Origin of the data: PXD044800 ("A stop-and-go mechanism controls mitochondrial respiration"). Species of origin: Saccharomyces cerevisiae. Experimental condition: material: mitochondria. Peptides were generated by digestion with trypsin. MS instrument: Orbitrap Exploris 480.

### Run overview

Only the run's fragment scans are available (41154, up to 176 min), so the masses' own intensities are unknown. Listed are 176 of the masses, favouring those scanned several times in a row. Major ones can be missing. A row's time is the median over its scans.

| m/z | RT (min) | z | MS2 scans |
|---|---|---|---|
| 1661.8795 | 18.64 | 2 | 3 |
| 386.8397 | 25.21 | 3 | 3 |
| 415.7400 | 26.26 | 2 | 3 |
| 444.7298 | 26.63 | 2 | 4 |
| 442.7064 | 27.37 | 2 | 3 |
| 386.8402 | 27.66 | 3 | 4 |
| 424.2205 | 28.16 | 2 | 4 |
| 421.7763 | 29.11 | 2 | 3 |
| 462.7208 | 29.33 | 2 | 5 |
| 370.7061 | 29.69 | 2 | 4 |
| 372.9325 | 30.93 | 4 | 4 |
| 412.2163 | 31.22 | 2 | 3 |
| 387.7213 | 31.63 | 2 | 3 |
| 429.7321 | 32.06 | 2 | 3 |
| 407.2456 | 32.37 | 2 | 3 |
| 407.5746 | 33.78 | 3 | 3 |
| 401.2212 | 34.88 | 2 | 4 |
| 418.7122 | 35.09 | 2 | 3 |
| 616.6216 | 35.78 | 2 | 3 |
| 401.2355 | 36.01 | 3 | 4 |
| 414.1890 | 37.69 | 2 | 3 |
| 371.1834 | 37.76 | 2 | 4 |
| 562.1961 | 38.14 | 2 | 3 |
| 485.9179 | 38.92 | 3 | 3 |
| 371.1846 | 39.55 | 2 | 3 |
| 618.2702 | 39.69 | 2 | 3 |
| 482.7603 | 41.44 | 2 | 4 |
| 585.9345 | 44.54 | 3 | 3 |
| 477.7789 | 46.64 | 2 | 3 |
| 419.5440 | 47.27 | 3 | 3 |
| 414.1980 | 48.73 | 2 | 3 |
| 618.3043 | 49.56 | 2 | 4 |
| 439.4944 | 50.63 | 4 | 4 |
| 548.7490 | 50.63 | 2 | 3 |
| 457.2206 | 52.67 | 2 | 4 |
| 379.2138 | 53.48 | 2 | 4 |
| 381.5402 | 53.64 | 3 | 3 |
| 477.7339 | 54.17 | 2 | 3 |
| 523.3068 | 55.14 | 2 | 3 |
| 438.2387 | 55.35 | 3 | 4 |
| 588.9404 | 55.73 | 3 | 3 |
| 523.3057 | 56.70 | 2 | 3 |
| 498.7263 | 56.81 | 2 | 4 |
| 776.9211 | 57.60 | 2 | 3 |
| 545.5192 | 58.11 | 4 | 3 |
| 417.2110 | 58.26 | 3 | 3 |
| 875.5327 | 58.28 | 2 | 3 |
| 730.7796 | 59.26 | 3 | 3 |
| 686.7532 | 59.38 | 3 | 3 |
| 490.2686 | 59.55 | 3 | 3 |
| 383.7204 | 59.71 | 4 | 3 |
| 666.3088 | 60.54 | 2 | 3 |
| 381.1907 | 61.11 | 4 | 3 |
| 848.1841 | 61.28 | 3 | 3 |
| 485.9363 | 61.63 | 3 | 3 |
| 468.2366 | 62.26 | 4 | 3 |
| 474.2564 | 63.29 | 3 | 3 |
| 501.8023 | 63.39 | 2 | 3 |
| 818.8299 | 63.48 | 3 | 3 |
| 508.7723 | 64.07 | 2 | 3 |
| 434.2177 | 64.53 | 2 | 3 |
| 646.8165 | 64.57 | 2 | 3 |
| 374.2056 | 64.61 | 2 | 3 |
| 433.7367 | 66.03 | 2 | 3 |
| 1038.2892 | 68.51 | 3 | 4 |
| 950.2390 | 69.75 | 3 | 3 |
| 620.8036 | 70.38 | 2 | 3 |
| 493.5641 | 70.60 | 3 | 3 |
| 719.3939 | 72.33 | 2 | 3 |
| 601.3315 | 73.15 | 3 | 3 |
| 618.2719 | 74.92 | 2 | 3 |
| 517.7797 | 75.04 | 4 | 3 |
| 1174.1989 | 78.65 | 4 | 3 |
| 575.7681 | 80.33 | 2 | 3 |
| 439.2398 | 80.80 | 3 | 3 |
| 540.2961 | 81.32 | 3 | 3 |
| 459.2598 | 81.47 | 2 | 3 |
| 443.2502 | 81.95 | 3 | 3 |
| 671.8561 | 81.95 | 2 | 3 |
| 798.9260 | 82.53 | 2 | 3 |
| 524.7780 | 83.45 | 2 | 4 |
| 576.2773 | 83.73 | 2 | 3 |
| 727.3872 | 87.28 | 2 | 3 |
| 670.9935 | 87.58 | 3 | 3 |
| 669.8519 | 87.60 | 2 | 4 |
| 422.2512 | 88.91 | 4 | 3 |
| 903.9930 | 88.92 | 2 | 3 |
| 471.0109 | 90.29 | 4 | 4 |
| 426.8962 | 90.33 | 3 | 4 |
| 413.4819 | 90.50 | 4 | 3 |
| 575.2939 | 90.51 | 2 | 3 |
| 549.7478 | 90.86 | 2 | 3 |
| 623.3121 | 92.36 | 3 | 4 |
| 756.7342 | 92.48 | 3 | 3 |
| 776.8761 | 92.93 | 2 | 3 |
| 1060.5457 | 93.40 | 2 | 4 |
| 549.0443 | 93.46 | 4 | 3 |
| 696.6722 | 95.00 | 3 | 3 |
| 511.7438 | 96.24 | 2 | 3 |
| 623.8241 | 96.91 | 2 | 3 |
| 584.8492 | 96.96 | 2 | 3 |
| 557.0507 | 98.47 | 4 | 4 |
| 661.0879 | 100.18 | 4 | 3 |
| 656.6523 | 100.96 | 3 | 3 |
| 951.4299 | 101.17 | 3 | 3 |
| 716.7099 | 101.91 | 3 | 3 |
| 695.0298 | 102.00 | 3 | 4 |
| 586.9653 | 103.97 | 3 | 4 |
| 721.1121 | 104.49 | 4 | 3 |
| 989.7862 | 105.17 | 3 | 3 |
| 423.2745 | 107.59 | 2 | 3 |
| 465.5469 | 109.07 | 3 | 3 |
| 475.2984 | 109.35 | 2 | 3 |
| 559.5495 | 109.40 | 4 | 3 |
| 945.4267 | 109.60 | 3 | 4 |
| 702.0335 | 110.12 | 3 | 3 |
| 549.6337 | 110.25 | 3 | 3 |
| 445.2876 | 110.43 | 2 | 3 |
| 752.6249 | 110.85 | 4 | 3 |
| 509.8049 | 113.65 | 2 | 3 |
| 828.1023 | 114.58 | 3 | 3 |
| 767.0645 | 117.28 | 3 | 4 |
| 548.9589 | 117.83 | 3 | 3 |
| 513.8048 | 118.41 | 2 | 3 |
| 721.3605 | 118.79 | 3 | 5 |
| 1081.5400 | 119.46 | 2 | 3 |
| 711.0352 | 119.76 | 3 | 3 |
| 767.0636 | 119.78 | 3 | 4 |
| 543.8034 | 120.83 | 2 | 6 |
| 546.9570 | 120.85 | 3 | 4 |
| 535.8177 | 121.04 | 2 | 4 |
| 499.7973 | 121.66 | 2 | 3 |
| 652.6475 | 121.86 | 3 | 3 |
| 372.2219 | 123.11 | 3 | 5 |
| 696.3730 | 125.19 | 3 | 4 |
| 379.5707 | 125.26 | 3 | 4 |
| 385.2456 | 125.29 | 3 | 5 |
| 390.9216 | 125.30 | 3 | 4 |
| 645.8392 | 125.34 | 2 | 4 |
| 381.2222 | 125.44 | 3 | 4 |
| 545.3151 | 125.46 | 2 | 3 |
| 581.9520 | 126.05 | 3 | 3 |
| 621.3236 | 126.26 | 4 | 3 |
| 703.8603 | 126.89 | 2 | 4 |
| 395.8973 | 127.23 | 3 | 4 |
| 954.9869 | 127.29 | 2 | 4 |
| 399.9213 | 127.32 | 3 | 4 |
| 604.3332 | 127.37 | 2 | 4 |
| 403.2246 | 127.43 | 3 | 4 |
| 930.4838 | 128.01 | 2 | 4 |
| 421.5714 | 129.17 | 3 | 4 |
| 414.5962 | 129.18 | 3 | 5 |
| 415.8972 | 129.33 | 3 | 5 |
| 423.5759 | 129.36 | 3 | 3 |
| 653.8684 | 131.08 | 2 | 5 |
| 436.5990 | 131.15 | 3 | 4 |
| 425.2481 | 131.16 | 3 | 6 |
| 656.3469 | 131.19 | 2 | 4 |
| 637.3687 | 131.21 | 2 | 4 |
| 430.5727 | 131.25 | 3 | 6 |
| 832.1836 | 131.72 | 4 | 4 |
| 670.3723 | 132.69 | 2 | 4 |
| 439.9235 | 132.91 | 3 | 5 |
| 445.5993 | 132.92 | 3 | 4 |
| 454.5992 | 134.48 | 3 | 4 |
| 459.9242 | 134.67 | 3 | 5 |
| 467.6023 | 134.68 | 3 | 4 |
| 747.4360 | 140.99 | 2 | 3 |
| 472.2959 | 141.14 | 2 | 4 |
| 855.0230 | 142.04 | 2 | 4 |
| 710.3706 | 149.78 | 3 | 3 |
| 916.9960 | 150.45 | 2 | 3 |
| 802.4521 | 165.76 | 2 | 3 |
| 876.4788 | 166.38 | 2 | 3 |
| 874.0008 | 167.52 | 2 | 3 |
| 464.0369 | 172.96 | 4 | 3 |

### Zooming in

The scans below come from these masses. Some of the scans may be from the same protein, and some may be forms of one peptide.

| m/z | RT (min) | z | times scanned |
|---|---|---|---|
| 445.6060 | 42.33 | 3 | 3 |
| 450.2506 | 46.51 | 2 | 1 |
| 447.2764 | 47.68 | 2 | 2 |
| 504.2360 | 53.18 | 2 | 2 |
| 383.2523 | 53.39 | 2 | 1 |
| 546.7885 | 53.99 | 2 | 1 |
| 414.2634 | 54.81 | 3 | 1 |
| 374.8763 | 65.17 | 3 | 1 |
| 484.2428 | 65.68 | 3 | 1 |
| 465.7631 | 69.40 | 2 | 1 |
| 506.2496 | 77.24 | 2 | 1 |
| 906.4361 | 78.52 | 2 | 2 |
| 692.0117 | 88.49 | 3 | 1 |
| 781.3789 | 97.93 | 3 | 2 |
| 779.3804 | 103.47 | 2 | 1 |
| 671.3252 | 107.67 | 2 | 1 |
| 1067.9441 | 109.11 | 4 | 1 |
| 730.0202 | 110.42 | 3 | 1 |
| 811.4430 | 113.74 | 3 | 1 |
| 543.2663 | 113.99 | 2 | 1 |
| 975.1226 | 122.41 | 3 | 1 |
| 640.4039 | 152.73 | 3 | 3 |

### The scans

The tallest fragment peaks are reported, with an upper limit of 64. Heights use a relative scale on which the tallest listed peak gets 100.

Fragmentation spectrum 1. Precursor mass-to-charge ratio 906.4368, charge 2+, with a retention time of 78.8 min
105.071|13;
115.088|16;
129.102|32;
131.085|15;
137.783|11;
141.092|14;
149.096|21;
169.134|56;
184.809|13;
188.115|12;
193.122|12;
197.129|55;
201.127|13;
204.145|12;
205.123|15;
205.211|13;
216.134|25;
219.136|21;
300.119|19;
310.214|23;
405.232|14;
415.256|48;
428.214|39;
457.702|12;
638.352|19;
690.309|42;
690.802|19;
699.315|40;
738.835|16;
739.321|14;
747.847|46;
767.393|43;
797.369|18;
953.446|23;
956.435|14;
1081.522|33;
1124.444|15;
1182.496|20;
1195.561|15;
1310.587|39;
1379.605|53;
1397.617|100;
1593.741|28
Putative peptide: KSPDPIEGEQNDSPVLS
Match confidence: 99%
Protein: PUP1 protein homolog (YIL077C, P40508)
Fragment matches: 169.134 int. PV-CO, 197.129 int. PV, 216.134 b2, 219.136 y2, 300.119 int. SPD, 310.214 int. PVL, 415.256 y4, 428.214 b4, 638.352 b6, 690.309 b13-H2O++, 690.802 b13-NH3++, 699.315 b13++, 738.835 b14-H2O++, 739.321 b14-NH3++, 747.847 b14++, 767.393 b7, 797.369 b15++, 1081.522 b10, 1195.561 b11, 1310.587 b12, 1379.605 b13-H2O, 1397.617 b13, 1593.741 b15

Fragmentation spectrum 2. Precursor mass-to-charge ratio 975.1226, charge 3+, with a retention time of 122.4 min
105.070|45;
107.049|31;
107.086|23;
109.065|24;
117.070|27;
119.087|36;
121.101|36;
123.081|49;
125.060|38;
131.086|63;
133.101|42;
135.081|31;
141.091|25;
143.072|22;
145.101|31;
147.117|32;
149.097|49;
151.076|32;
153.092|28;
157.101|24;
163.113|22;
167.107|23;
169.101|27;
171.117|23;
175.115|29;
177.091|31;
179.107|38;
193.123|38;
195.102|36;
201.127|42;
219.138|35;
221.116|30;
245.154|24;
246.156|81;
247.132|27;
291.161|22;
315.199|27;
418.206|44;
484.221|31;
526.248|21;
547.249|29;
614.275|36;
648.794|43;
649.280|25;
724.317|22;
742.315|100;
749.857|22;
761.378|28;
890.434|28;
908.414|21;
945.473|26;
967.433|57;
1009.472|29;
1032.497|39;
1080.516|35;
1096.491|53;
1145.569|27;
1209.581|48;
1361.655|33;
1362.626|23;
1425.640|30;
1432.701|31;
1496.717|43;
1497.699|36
Putative peptide: M[Dioxidation]HQLSEPQIMSIASELSTM[Oxidation]TIEGDAR
Match confidence: 20%
Other possibilities: MHQLSEPQIM[Dioxidation]SIASELSTM[Oxidation]TIEGDAR 15%
Positional isomers that this scan does not fully resolve.
Protein: Small ribosomal subunit protein uS13m (SWS2, P53937), if the peptide is right
Fragment matches for the leading candidate: 175.115 y1, 246.156 y2, 418.206 y4, 547.249 y5, 614.275 b10++, 648.794 b11-H2O++, 649.280 b11-NH3++, 749.857 b13++, 761.378 y7, 908.414 y8, 1009.472 y9, 1032.497 y10-CH4SO, 1096.491 b9, 1209.581 y11, 1361.655 y13-CH4SO, 1425.640 y13, 1432.701 y14-CH4SO, 1496.717 y14

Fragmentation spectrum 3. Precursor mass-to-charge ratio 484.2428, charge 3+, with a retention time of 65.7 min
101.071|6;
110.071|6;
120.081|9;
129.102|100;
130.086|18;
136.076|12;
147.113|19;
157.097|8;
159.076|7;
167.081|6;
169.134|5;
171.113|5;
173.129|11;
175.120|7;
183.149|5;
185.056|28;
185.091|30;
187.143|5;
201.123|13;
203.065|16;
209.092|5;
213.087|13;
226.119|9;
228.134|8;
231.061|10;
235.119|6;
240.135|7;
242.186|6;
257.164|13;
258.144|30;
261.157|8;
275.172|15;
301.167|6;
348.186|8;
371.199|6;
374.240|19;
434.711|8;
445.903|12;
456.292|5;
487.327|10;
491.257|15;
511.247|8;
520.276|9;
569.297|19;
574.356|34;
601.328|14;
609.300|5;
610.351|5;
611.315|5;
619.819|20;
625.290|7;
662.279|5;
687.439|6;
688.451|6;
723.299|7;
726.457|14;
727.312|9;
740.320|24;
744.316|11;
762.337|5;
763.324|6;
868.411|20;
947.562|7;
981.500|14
Putative peptide: DPTGVLKDNYSNK
Match confidence: 99%
Protein: PUP1 protein homolog (YIL077C, P40508)
Fragment matches: 129.102 y1-H2O, 130.086 y1-NH3, 136.076 Y immonium, 147.113 y1, 185.091 a2, 213.087 b2, 240.135 int. TGV-H2O, 258.144 int. TGV, 261.157 y2, 348.186 y3, 434.711 y7++, 445.903 y12+++, 491.257 y8++, 511.247 y4, 569.297 y10++, 611.315 y11-NH3++, 619.819 y11++, 625.290 y5, 723.299 y6-NH3, 740.320 y6, 868.411 y7, 981.500 y8

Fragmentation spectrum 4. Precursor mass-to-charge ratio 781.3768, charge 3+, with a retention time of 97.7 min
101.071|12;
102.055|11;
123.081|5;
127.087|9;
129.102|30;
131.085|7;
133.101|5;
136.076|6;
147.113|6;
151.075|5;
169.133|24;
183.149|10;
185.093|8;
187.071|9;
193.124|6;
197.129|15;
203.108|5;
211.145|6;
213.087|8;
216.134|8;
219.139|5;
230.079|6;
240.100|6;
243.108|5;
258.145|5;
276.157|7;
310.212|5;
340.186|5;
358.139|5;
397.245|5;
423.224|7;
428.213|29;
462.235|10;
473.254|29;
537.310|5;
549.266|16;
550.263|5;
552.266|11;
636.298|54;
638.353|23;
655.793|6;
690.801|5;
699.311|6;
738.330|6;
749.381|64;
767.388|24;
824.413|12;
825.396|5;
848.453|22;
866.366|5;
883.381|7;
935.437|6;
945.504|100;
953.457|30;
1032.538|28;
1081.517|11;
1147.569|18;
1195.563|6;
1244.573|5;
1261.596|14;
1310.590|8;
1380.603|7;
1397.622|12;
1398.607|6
Against scan 1, this peptide measures about 530.25 Da heavier. Shared peaks include scan 1's b4, b6, b7, b10, b11, b12, b13 and b13++. Moved by the same mass: that scan's y2 to 749.381 (y6 here), y4 to 945.504 (y8 here).
Putative peptide: KSPDPIEGEQNDSPVLSSWEK
Match confidence: 99%
Protein: PUP1 protein homolog (YIL077C, P40508)
Fragment matches: 101.071 Q immonium, 102.055 E immonium, 129.102 y1-H2O, 147.113 y1, 169.133 int. PV-CO, 183.149 int. PI-CO, 185.093 int. SP, 187.071 int. EG, 197.129 int. PV, 211.145 int. PI, 213.087 int. PD, 216.134 b2, 230.079 int. ND, 243.108 int. QN, 258.145 y2-H2O, 276.157 y2, 310.212 int. PVL, 340.186 int. PIE, 358.139 int. QND, 397.245 int. SPVL, 423.224 int. PDPI, 428.213 b4, 462.235 y3, 473.254 y8++, 549.266 y4, 552.266 int. PDPIE, 636.298 y5, 638.353 b6, 655.793 b12++, 690.801 b13-NH3++, 699.311 b13++, 749.381 y6, 767.388 b7, 824.413 b8, 848.453 y7, 935.437 b9-H2O, 945.504 y8, 953.457 b9, 1032.538 y9, 1081.517 b10, 1147.569 y10, 1195.563 b11, 1244.573 y11-NH3, 1261.596 y11, 1310.590 b12, 1380.603 b13-NH3, 1397.622 b13

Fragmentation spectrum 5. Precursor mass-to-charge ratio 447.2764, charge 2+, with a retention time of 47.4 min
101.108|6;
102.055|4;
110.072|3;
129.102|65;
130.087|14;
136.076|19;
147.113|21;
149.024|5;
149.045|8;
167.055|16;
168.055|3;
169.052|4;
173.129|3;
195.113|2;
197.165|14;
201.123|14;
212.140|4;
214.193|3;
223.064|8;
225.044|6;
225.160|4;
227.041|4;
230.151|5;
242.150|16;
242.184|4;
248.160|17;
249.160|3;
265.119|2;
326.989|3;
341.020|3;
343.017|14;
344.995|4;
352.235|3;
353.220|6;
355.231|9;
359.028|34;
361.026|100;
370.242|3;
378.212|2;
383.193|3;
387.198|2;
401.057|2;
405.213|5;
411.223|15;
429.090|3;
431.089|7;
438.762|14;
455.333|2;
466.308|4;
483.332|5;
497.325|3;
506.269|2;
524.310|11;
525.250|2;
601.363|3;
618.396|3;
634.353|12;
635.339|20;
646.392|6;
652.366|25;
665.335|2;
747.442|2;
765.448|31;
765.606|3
Putative peptide: KIQLYTK
Match confidence: 99%
Protein: Mitochondrial phosphate carrier protein 2 (PIC2, P40035)
Fragment matches: 101.108 a1, 129.102 y1-H2O, 130.087 y1-NH3, 136.076 Y immonium, 147.113 y1, 214.193 a2, 225.160 b2-NH3, 230.151 y2-H2O, 242.184 b2, 248.160 y2, 352.235 b3-H2O, 353.220 b3-NH3, 355.231 int. IQL, 370.242 b3, 405.213 int. QLY, 411.223 y3, 438.762 p-NH3++, 455.333 a4, 483.332 b4, 524.310 y4, 618.396 a5, 634.353 y5-H2O, 635.339 y5-NH3, 646.392 b5, 652.366 y5, 747.442 b6, 765.448 y6

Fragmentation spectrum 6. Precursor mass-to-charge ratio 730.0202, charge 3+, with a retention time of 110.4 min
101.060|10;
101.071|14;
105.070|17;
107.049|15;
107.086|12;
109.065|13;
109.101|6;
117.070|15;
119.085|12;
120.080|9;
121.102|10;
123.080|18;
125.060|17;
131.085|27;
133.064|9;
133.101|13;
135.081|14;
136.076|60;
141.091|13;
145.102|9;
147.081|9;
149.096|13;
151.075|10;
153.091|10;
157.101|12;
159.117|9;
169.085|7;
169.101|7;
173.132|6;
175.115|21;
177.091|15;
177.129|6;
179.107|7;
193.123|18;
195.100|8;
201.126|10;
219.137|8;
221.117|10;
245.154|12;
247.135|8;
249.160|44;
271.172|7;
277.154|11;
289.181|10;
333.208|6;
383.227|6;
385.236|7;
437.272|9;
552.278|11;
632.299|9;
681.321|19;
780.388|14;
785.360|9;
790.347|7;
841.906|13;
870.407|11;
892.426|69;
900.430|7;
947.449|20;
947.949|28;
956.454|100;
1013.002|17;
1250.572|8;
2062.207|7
Putative peptide: YLQTIRPFC[Carbamidomethyl]NDVETFER
Match confidence: 99%
Protein: Carnitine O-acetyltransferase, mitochondrial (CAT2, P32796)
Fragment matches: 101.071 Q immonium, 120.080 F immonium, 136.076 Y immonium, 249.160 a2, 277.154 b2, 552.278 y4, 681.321 y5, 780.388 y6, 785.360 y12++, 841.906 y13++, 892.426 y14++, 947.449 y15-H2O++, 947.949 y15-NH3++, 956.454 y15++, 1013.002 y16++

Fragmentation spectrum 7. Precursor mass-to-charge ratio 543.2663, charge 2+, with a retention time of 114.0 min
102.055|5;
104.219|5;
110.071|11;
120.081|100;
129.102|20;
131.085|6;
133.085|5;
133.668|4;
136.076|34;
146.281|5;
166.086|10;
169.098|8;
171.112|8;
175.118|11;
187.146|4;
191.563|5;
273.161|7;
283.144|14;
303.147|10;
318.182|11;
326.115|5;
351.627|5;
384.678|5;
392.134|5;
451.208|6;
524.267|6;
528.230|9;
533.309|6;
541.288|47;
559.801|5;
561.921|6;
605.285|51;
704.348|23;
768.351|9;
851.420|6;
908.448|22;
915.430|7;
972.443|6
Putative peptide: LGFYPWM[Oxidation]R
Match confidence: 99%
Protein: Small ribosomal subunit protein uS13m (SWS2, P53937)
Fragment matches: 120.081 F immonium, 136.076 Y immonium, 171.112 b2, 175.118 y1, 303.147 y4++, 318.182 b3, 384.678 y5++, 541.288 y4-CH4SO, 605.285 y4, 704.348 y5-CH4SO, 768.351 y5, 851.420 y6-CH4SO, 908.448 y7-CH4SO, 915.430 y6, 972.443 y7

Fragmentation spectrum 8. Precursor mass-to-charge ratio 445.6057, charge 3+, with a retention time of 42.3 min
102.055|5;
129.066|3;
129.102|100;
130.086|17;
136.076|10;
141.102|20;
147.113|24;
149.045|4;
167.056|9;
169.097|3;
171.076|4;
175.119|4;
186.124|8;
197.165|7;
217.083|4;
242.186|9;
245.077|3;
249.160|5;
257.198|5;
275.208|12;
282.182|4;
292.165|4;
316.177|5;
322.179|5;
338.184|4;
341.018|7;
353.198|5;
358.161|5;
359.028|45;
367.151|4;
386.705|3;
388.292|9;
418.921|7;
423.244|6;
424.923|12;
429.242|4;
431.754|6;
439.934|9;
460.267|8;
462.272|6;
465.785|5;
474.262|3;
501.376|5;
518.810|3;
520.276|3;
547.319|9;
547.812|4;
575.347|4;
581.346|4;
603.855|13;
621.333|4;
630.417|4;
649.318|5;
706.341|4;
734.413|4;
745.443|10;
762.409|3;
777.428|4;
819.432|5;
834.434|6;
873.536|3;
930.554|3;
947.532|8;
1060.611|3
Putative peptide: KAVYLISGDLKK
Match confidence: 99%
Protein: DOCK-like protein 1 (DCK1, Q06409)
Fragment matches: 129.102 y1-H2O, 130.086 y1-NH3, 136.076 Y immonium, 141.102 b3-H2O++, 147.113 y1, 257.198 y2-H2O, 275.208 y2, 282.182 b3-NH3, 388.292 y3, 439.934 p-NH3+++, 462.272 b4, 474.262 b9++, 518.810 y9++, 575.347 b5, 603.855 y11++, 873.536 y8, 947.532 b9, 1060.611 b10

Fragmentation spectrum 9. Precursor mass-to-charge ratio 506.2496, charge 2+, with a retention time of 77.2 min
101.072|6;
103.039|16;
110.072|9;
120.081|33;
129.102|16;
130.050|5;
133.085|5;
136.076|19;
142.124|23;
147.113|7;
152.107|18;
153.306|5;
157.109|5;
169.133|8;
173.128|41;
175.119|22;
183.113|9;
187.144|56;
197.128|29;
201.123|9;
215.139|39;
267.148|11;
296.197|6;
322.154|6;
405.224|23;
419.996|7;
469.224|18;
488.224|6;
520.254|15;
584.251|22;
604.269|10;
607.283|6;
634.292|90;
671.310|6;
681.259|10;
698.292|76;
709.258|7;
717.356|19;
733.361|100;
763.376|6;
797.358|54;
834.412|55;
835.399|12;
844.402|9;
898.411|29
Putative peptide: LTVNDFM[Oxidation]R
Match confidence: 99%
Protein: Mitochondrial aspartate-glutamate transporter AGC1 (AGC1, Q12482)
Fragment matches: 120.081 F immonium, 157.109 y1-H2O, 173.128 int. TV-CO, 175.119 y1, 183.113 int. TV-H2O, 187.144 a2, 197.128 b2-H2O, 201.123 int. TV, 215.139 b2, 296.197 b3-H2O, 322.154 y2, 405.224 y3-CH4SO, 469.224 y3, 520.254 y4-CH4SO, 584.251 y4, 634.292 y5-CH4SO, 698.292 y5, 733.361 y6-CH4SO, 797.358 y6, 834.412 y7-CH4SO, 898.411 y7

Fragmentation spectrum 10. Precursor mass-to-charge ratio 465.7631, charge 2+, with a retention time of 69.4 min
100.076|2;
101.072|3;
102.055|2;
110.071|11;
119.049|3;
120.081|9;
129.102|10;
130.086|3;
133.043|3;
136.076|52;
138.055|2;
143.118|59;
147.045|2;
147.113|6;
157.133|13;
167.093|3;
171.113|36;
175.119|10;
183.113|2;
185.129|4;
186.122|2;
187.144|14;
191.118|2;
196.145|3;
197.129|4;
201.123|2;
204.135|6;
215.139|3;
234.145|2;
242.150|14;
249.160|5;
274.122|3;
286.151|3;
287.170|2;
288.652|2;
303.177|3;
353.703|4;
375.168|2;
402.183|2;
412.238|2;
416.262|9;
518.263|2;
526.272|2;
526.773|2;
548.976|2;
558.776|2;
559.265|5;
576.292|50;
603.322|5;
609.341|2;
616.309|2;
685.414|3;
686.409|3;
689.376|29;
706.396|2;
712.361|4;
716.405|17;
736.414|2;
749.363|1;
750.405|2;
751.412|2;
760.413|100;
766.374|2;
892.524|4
Putative peptide: AVAIC[Carbamidomethyl]LQR
Match confidence: 99%
Protein: Mitochondrial protein PET191 (PET191, Q02772)
Fragment matches: 101.072 Q immonium, 133.043 C(cam) immonium, 143.118 a2, 157.133 int. AI-CO, 171.113 b2, 175.119 y1, 185.129 int. AI, 242.150 b3, 274.122 int. IC[Carbamidomethyl], 286.151 y2-NH3, 288.652 y4++, 303.177 y2, 402.183 int. C[Carbamidomethyl]LQ, 416.262 y3, 559.265 y4-NH3, 576.292 y4, 689.376 y5, 760.413 y6

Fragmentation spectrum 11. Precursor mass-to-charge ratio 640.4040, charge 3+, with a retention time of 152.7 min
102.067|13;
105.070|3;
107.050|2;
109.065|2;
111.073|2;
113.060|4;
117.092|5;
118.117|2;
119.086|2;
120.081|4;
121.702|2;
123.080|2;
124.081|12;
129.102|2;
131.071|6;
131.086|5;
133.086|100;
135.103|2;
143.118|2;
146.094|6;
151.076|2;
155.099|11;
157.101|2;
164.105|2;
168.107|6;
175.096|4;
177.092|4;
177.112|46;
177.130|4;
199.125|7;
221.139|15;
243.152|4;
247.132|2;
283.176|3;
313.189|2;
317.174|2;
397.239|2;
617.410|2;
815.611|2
Putative peptide: not identified

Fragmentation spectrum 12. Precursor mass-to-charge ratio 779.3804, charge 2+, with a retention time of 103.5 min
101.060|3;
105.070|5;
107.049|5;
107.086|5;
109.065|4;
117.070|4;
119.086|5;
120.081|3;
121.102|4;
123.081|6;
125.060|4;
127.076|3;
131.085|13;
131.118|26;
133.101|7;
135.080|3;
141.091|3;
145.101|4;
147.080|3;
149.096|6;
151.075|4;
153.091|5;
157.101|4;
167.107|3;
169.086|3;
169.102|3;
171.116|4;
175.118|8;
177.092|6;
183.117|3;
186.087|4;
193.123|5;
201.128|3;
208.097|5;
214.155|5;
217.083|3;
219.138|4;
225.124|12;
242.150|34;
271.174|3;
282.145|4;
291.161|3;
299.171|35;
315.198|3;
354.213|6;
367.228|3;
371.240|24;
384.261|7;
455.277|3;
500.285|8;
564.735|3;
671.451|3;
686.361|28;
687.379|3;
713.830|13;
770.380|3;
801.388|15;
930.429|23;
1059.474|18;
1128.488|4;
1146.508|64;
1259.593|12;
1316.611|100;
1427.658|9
Putative peptide: LQGLSEEDWEPVR
Match confidence: 99%
Protein: Cytochrome c oxidase assembly protein COX16, mitochondrial (COX16, P47081)
Fragment matches: 175.118 y1, 186.087 int. QG, 214.155 a2, 217.083 int. SE, 225.124 b2-NH3, 242.150 b2, 271.174 a3, 282.145 b3-NH3, 299.171 b3, 354.213 y3-NH3, 371.240 y3, 500.285 y4, 686.361 y5, 713.830 y12-H2O++, 770.380 p-H2O++, 801.388 y6, 930.429 y7, 1059.474 y8, 1128.488 y9-H2O, 1146.508 y9, 1259.593 y10, 1316.611 y11

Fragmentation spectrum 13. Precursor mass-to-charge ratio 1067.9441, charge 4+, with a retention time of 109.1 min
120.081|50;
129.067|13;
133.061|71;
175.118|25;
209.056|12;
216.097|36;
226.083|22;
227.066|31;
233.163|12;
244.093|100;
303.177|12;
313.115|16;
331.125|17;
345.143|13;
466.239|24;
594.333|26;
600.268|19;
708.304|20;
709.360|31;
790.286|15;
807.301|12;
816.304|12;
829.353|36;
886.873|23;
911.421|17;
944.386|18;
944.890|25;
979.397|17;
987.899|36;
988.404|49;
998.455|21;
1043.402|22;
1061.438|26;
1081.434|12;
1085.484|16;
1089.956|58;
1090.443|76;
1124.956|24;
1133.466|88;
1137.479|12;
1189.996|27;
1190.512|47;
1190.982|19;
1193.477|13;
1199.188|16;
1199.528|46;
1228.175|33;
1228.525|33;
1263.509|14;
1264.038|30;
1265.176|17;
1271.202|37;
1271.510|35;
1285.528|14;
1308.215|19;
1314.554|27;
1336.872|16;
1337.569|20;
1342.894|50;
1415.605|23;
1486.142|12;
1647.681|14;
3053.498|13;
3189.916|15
Putative peptide: DQSQESDASVDHESDIFISGFSDDGNATDNSSSDDKYQR
Match confidence: 99%
Protein: PUP1 protein homolog (YIL077C, P40508)
Fragment matches: 120.081 F immonium, 175.118 y1, 216.097 a2, 226.083 b2-H2O, 227.066 b2-NH3, 244.093 b2, 303.177 y2, 313.115 b3-H2O, 331.125 b3, 345.143 int. SQE, 466.239 y3, 594.333 y4, 600.268 y10++, 708.304 y12++, 709.360 y5, 790.286 b7, 807.301 b15-NH3++, 829.353 y15++, 886.873 y16++, 911.421 y7, 944.386 y17++, 944.890 y17++ M+1, 979.397 y18-NH3++, 987.899 y18++, 988.404 y18++ M+1, 998.455 y8, 1061.438 y19++, 1081.434 y20-NH3++, 1085.484 y9, 1089.956 y20++, 1124.956 y21-NH3++, 1133.466 y21++, 1189.996 y22++, 1199.528 y10, 1314.554 y11, 1415.605 y12

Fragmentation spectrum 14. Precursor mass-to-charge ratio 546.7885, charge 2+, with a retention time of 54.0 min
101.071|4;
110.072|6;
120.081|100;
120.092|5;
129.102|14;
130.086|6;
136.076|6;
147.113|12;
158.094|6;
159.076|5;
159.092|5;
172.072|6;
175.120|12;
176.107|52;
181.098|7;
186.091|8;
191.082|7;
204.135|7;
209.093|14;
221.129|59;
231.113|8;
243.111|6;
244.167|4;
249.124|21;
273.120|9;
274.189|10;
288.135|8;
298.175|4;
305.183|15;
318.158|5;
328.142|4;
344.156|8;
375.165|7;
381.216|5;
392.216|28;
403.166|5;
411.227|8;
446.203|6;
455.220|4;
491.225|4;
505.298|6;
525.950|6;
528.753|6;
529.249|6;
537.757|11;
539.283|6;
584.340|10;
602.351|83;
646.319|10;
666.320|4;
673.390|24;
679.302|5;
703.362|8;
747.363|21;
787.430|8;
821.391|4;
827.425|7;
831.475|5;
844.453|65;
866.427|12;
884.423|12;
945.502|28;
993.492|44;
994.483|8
Putative peptide: FTGNAPLSTGK
Match confidence: 99%
Protein: Mitochondrial protein PET191 (PET191, Q02772)
Fragment matches: 120.081 F immonium, 129.102 y1-H2O, 130.086 y1-NH3, 147.113 y1, 159.076 int. TG, 172.072 int. GN, 204.135 y2, 221.129 a2, 231.113 b2-H2O, 243.111 int. GNA, 249.124 b2, 273.120 int. TGN, 288.135 b3-H2O, 298.175 int. PLS, 305.183 y3, 344.156 int. TGNA, 392.216 y4, 403.166 b4-NH3, 491.225 b5, 505.298 y5, 584.340 y6-H2O, 602.351 y6, 673.390 y7, 787.430 y8, 827.425 y9-NH3, 844.453 y9, 945.502 y10

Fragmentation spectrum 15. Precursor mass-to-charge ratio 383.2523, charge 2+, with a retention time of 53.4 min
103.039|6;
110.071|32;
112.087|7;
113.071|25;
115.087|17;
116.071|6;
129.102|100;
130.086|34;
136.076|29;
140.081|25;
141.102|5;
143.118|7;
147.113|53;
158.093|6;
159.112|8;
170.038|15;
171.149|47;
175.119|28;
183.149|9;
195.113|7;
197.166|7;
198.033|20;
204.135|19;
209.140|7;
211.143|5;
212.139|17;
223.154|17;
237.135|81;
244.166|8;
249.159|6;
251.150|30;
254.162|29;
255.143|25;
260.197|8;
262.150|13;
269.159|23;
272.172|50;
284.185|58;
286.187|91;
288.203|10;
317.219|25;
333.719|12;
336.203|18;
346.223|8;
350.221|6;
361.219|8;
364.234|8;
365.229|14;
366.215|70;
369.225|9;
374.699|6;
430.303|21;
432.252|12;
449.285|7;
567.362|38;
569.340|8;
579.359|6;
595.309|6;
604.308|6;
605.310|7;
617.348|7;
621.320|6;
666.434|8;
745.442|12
Putative peptide: VVHILGK
Match confidence: 99%
Protein: Small ribosomal subunit protein uS13m (SWS2, P53937)
Fragment matches: 110.071 H immonium, 129.102 y1-H2O, 130.086 y1-NH3, 147.113 y1, 171.149 a2, 204.135 y2, 284.185 y5++, 317.219 y3, 333.719 y6++, 336.203 b3, 350.221 int. VHI, 364.234 int. HIL, 430.303 y4, 449.285 b4, 567.362 y5, 666.434 y6

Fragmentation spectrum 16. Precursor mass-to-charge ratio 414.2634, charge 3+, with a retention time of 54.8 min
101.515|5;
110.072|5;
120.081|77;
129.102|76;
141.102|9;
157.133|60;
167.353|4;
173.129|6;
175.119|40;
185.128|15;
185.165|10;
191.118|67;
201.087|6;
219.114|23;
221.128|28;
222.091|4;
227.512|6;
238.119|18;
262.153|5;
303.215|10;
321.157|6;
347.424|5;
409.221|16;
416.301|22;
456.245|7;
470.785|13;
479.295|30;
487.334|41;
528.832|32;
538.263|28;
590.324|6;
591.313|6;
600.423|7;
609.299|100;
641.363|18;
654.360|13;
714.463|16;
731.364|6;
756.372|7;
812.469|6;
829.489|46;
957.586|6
Putative peptide: AIVKDNIALKR
Match confidence: 99%
Protein: Small ribosomal subunit protein uS13m (SWS2, P53937)
Fragment matches: 157.133 a2, 175.119 y1, 185.128 b2, 303.215 y2, 416.301 y3, 470.785 y8-NH3++, 479.295 y8++, 487.334 y4, 528.832 y9++, 600.423 y5, 641.363 b6, 714.463 y6, 812.469 y7-NH3, 829.489 y7, 957.586 y8
Another precursor seems to contribute: AFAEAYR (2+, m/z 414.21): 219.114 b2, 409.221 y3, 538.263 y4, 609.299 y5, 756.372 y6

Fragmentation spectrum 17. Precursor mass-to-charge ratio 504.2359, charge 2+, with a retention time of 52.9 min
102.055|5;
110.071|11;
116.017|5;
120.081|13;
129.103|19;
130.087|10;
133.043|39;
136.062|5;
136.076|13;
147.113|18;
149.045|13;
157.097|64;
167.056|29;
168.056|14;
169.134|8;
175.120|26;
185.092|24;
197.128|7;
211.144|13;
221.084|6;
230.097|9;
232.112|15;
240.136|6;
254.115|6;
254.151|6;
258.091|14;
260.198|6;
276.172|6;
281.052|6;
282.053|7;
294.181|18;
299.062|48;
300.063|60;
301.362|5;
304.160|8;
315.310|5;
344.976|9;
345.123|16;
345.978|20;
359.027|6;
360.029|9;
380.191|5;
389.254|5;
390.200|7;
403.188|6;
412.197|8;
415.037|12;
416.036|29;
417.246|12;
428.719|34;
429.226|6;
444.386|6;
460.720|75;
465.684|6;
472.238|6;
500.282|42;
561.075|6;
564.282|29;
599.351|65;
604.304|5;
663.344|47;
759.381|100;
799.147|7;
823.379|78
Putative peptide: SPC[Carbamidomethyl]VM[Oxidation]IER
Match confidence: 99%
Protein: Mitochondrial protein PET191 (PET191, Q02772)
Fragment matches: 102.055 E immonium, 133.043 C(cam) immonium, 157.097 a2, 175.120 y1, 185.092 b2, 304.160 y2, 345.123 b3, 403.188 y6-H2O++, 412.197 y6++, 417.246 y3, 428.719 y7-CH4SO++, 460.720 y7++, 472.238 p-CH4SO++, 500.282 y4-CH4SO, 564.282 y4, 599.351 y5-CH4SO, 663.344 y5, 759.381 y6-CH4SO, 823.379 y6

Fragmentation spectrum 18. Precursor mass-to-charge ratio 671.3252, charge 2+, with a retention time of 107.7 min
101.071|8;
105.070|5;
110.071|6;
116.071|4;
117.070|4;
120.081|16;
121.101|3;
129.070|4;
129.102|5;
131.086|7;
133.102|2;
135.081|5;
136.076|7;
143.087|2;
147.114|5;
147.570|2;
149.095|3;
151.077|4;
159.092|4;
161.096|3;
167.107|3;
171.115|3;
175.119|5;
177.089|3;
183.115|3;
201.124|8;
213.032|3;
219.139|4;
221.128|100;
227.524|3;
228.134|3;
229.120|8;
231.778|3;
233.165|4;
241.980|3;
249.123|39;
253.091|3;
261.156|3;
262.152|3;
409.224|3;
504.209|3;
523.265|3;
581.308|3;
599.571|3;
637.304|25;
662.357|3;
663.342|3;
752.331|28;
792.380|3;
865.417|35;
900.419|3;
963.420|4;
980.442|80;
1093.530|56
Putative peptide: TFIDLDNNFSR
Match confidence: 99%
Protein: Mitochondrial aspartate-glutamate transporter AGC1 (AGC1, Q12482)
Fragment matches: 120.081 F immonium, 175.119 y1, 201.124 int. ID-CO, 221.128 a2, 229.120 int. ID, 249.123 b2, 262.152 y2, 409.224 y3, 523.265 y4, 637.304 y5, 752.331 y6, 865.417 y7, 963.420 y8-NH3, 980.442 y8, 1093.530 y9

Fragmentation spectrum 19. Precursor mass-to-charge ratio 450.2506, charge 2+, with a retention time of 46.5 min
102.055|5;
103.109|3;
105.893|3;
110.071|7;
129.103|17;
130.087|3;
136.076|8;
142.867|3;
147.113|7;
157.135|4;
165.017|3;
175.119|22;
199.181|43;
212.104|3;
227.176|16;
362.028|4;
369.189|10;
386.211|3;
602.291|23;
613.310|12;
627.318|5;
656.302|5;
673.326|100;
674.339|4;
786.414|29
Putative peptide: LIANS[Formyl]TPR
Match confidence: 45%
Other possibilities: LIANST[Formyl]PR 40%
Positional isomers that this scan does not fully resolve.
Protein: DOCK-like protein 1 (DCK1, Q06409)
Fragment matches for the leading candidate: 175.119 y1, 199.181 a2, 227.176 b2, 602.291 y5, 656.302 y6-NH3, 673.326 y6, 786.414 y7

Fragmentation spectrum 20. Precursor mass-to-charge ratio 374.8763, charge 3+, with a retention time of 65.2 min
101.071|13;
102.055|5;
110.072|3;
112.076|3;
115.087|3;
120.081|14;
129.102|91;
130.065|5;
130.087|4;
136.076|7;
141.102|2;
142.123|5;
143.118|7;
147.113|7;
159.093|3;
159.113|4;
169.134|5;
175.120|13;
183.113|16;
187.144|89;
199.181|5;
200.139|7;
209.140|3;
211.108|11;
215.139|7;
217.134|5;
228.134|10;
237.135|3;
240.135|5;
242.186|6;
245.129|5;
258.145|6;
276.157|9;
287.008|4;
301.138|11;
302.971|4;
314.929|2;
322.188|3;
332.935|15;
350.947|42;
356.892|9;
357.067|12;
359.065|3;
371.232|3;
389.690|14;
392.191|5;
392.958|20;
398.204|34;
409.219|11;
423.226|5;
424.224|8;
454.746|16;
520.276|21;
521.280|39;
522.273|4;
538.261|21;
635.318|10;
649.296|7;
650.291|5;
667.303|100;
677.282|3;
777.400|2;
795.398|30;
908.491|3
Putative peptide: TILKEESFR
Match confidence: 99%
Protein: Mitochondrial aspartate-glutamate transporter AGC1 (AGC1, Q12482)
Fragment matches: 102.055 E immonium, 120.081 F immonium, 175.120 y1, 187.144 a2, 215.139 b2, 240.135 int. KE-H2O, 242.186 int. LK, 258.145 int. KE, 322.188 y2, 371.232 int. LKE, 389.690 y6-NH3++, 392.191 y3-NH3, 398.204 y6++, 409.219 y3, 454.746 y7++, 538.261 y4, 649.296 y5-H2O, 667.303 y5, 795.398 y6, 908.491 y7

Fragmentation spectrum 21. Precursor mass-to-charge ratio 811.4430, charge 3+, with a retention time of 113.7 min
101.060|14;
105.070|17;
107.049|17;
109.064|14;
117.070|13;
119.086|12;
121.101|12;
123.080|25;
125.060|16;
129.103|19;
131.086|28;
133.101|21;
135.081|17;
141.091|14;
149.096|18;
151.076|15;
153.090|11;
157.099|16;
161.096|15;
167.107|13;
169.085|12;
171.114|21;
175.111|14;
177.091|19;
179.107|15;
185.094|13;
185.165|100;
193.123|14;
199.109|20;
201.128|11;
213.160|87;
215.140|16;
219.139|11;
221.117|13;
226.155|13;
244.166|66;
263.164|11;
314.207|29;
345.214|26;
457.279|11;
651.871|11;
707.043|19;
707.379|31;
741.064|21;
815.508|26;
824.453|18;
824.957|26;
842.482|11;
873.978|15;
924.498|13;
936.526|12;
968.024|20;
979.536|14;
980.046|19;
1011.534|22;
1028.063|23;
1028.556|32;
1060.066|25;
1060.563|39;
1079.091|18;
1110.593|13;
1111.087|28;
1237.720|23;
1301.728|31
Putative peptide: VITPSSTVAM[Oxidation]KPM[Oxidation]ELPFIITPK
Match confidence: 99%
Protein: Carnitine O-acetyltransferase, mitochondrial (CAT2, P32796)
Fragment matches: 129.103 y1-H2O, 185.165 a2, 213.160 b2, 226.155 y2-H2O, 244.166 y2, 314.207 b3, 345.214 y3, 707.043 y19+++, 707.379 y19+++ M+1, 815.508 y7, 824.453 y14++, 824.957 y14++ M+1, 873.978 y15++, 924.498 y16++, 968.024 y17++, 979.536 y18-CH4SO++, 980.046 y18-CH4SO++ M+1, 1011.534 y18++, 1028.063 y19-CH4SO++, 1028.556 y19-CH4SO++ M+1, 1060.066 y19++, 1060.563 y19++ M+1, 1110.593 y20++, 1111.087 y20++ M+1, 1237.720 y11-CH4SO, 1301.728 y11

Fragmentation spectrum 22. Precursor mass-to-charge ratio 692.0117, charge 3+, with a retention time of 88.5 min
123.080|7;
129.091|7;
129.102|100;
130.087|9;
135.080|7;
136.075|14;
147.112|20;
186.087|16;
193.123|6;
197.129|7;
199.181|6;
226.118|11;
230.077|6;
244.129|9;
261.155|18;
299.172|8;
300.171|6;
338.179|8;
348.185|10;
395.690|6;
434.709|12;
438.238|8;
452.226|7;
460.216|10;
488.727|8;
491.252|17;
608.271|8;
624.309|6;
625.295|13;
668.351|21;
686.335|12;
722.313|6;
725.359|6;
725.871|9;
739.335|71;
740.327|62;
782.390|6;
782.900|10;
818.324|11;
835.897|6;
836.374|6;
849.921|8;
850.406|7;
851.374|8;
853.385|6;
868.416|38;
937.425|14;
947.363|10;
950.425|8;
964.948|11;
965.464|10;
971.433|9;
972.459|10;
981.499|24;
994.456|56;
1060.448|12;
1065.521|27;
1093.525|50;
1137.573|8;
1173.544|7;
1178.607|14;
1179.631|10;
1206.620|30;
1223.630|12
Compared with scan 3, this peptide measures about 623.31 Da heavier. The peaks in common include that scan's y2, y3, y5, y6, y7, y7++, y8 and y8++. Moved by the same mass: scan 3's b2 to 836.374 (b7 here).
Putative peptide: [Gln->pyro-Glu]-QLNERDPTGVLKDNYSNK
Match confidence: 99%
Protein: PUP1 protein homolog (YIL077C, P40508)
Fragment matches: 129.102 y1-H2O, 130.087 y1-NH3, 136.075 Y immonium, 147.112 y1, 197.129 a2, 230.077 int. DN, 244.129 y2-NH3, 261.155 y2, 348.185 y3, 434.709 y7++, 460.216 b8-H2O++, 488.727 b9-H2O++, 491.252 y8++, 608.271 y5-NH3, 624.309 b5, 625.295 y5, 668.351 y12++, 686.335 p-NH3+++, 722.313 b6-NH3, 725.359 b13++, 725.871 y13++, 739.335 b6, 740.327 y6, 782.390 b14++, 836.374 b7, 850.406 y7-H2O, 851.374 y7-NH3, 868.416 y7, 937.425 b8, 981.499 y8, 994.456 b9, 1093.525 b10, 1137.573 y10, 1178.607 a11, 1206.620 b11

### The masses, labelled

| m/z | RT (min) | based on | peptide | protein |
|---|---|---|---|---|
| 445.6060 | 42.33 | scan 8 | KAVYLISGDLKK | DCK1 |
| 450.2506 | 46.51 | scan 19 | LIANS[Formyl]TPR (site uncertain) | DCK1 |
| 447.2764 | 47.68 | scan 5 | KIQLYTK | PIC2 |
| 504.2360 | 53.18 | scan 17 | SPC[Carbamidomethyl]VM[Oxidation]IER | PET191 |
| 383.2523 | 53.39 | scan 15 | VVHILGK | SWS2 |
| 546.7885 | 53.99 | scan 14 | FTGNAPLSTGK | PET191 |
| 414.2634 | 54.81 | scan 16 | AIVKDNIALKR | SWS2 |
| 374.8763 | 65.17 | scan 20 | TILKEESFR | AGC1 |
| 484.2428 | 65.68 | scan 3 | DPTGVLKDNYSNK | YIL077C |
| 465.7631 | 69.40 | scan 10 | AVAIC[Carbamidomethyl]LQR | PET191 |
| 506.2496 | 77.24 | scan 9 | LTVNDFM[Oxidation]R | AGC1 |
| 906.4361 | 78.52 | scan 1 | KSPDPIEGEQNDSPVLS | YIL077C |
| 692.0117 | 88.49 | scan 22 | [Gln->pyro-Glu]-QLNERDPTGVLKDNYSNK | YIL077C |
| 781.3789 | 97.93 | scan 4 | KSPDPIEGEQNDSPVLSSWEK | YIL077C |
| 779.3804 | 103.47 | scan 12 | LQGLSEEDWEPVR | COX16 |
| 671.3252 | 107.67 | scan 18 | TFIDLDNNFSR | AGC1 |
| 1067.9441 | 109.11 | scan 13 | DQSQESDASVDHESDIFISGFSDDGNATDNSSSDDKYQR | YIL077C |
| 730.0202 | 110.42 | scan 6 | YLQTIRPFC[Carbamidomethyl]NDVETFER | CAT2 |
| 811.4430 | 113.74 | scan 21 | VITPSSTVAM[Oxidation]KPM[Oxidation]ELPFIITPK | CAT2 |
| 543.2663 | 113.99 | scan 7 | LGFYPWM[Oxidation]R | SWS2 |
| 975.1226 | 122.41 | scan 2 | M[Dioxidation]HQLSEPQIMSIASELSTM[Oxidation]TIEGDAR (only a guess) | SWS2, if the peptide is right |
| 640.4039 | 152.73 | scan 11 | not assigned | - |

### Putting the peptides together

- Scans 1, 3, 4, 13 and 22: 5 peptides of PUP1 protein homolog (YIL077C, P40508). These scans cover residues 122-139, 229-249 and 270-308 of its 320 residues.
- Scans 6 and 21: 2 peptides of Carnitine O-acetyltransferase, mitochondrial (CAT2, P32796). These scans cover residues 89-105 and 409-430 of its 670 residues.
- Scans 7, 15 and 16: 3 peptides of Small ribosomal subunit protein uS13m (SWS2, P53937). These scans cover residues 2-8, 39-46 and 73-83 of its 143 residues. Scan 2 may belong here too.
- Scans 8 and 19: 2 peptides of DOCK-like protein 1 (DCK1, Q06409). These scans cover residues 251-258 and 1226-1237 of its 1932 residues.
- Scans 9, 18 and 20: 3 peptides of Mitochondrial aspartate-glutamate transporter AGC1 (AGC1, Q12482). These scans cover residues 605-612, 775-783 and 874-884 of its 902 residues.
- Scans 10, 14 and 17: 3 peptides of Mitochondrial protein PET191 (PET191, Q02772). These scans cover residues 11-26 and 67-77 of its 108 residues.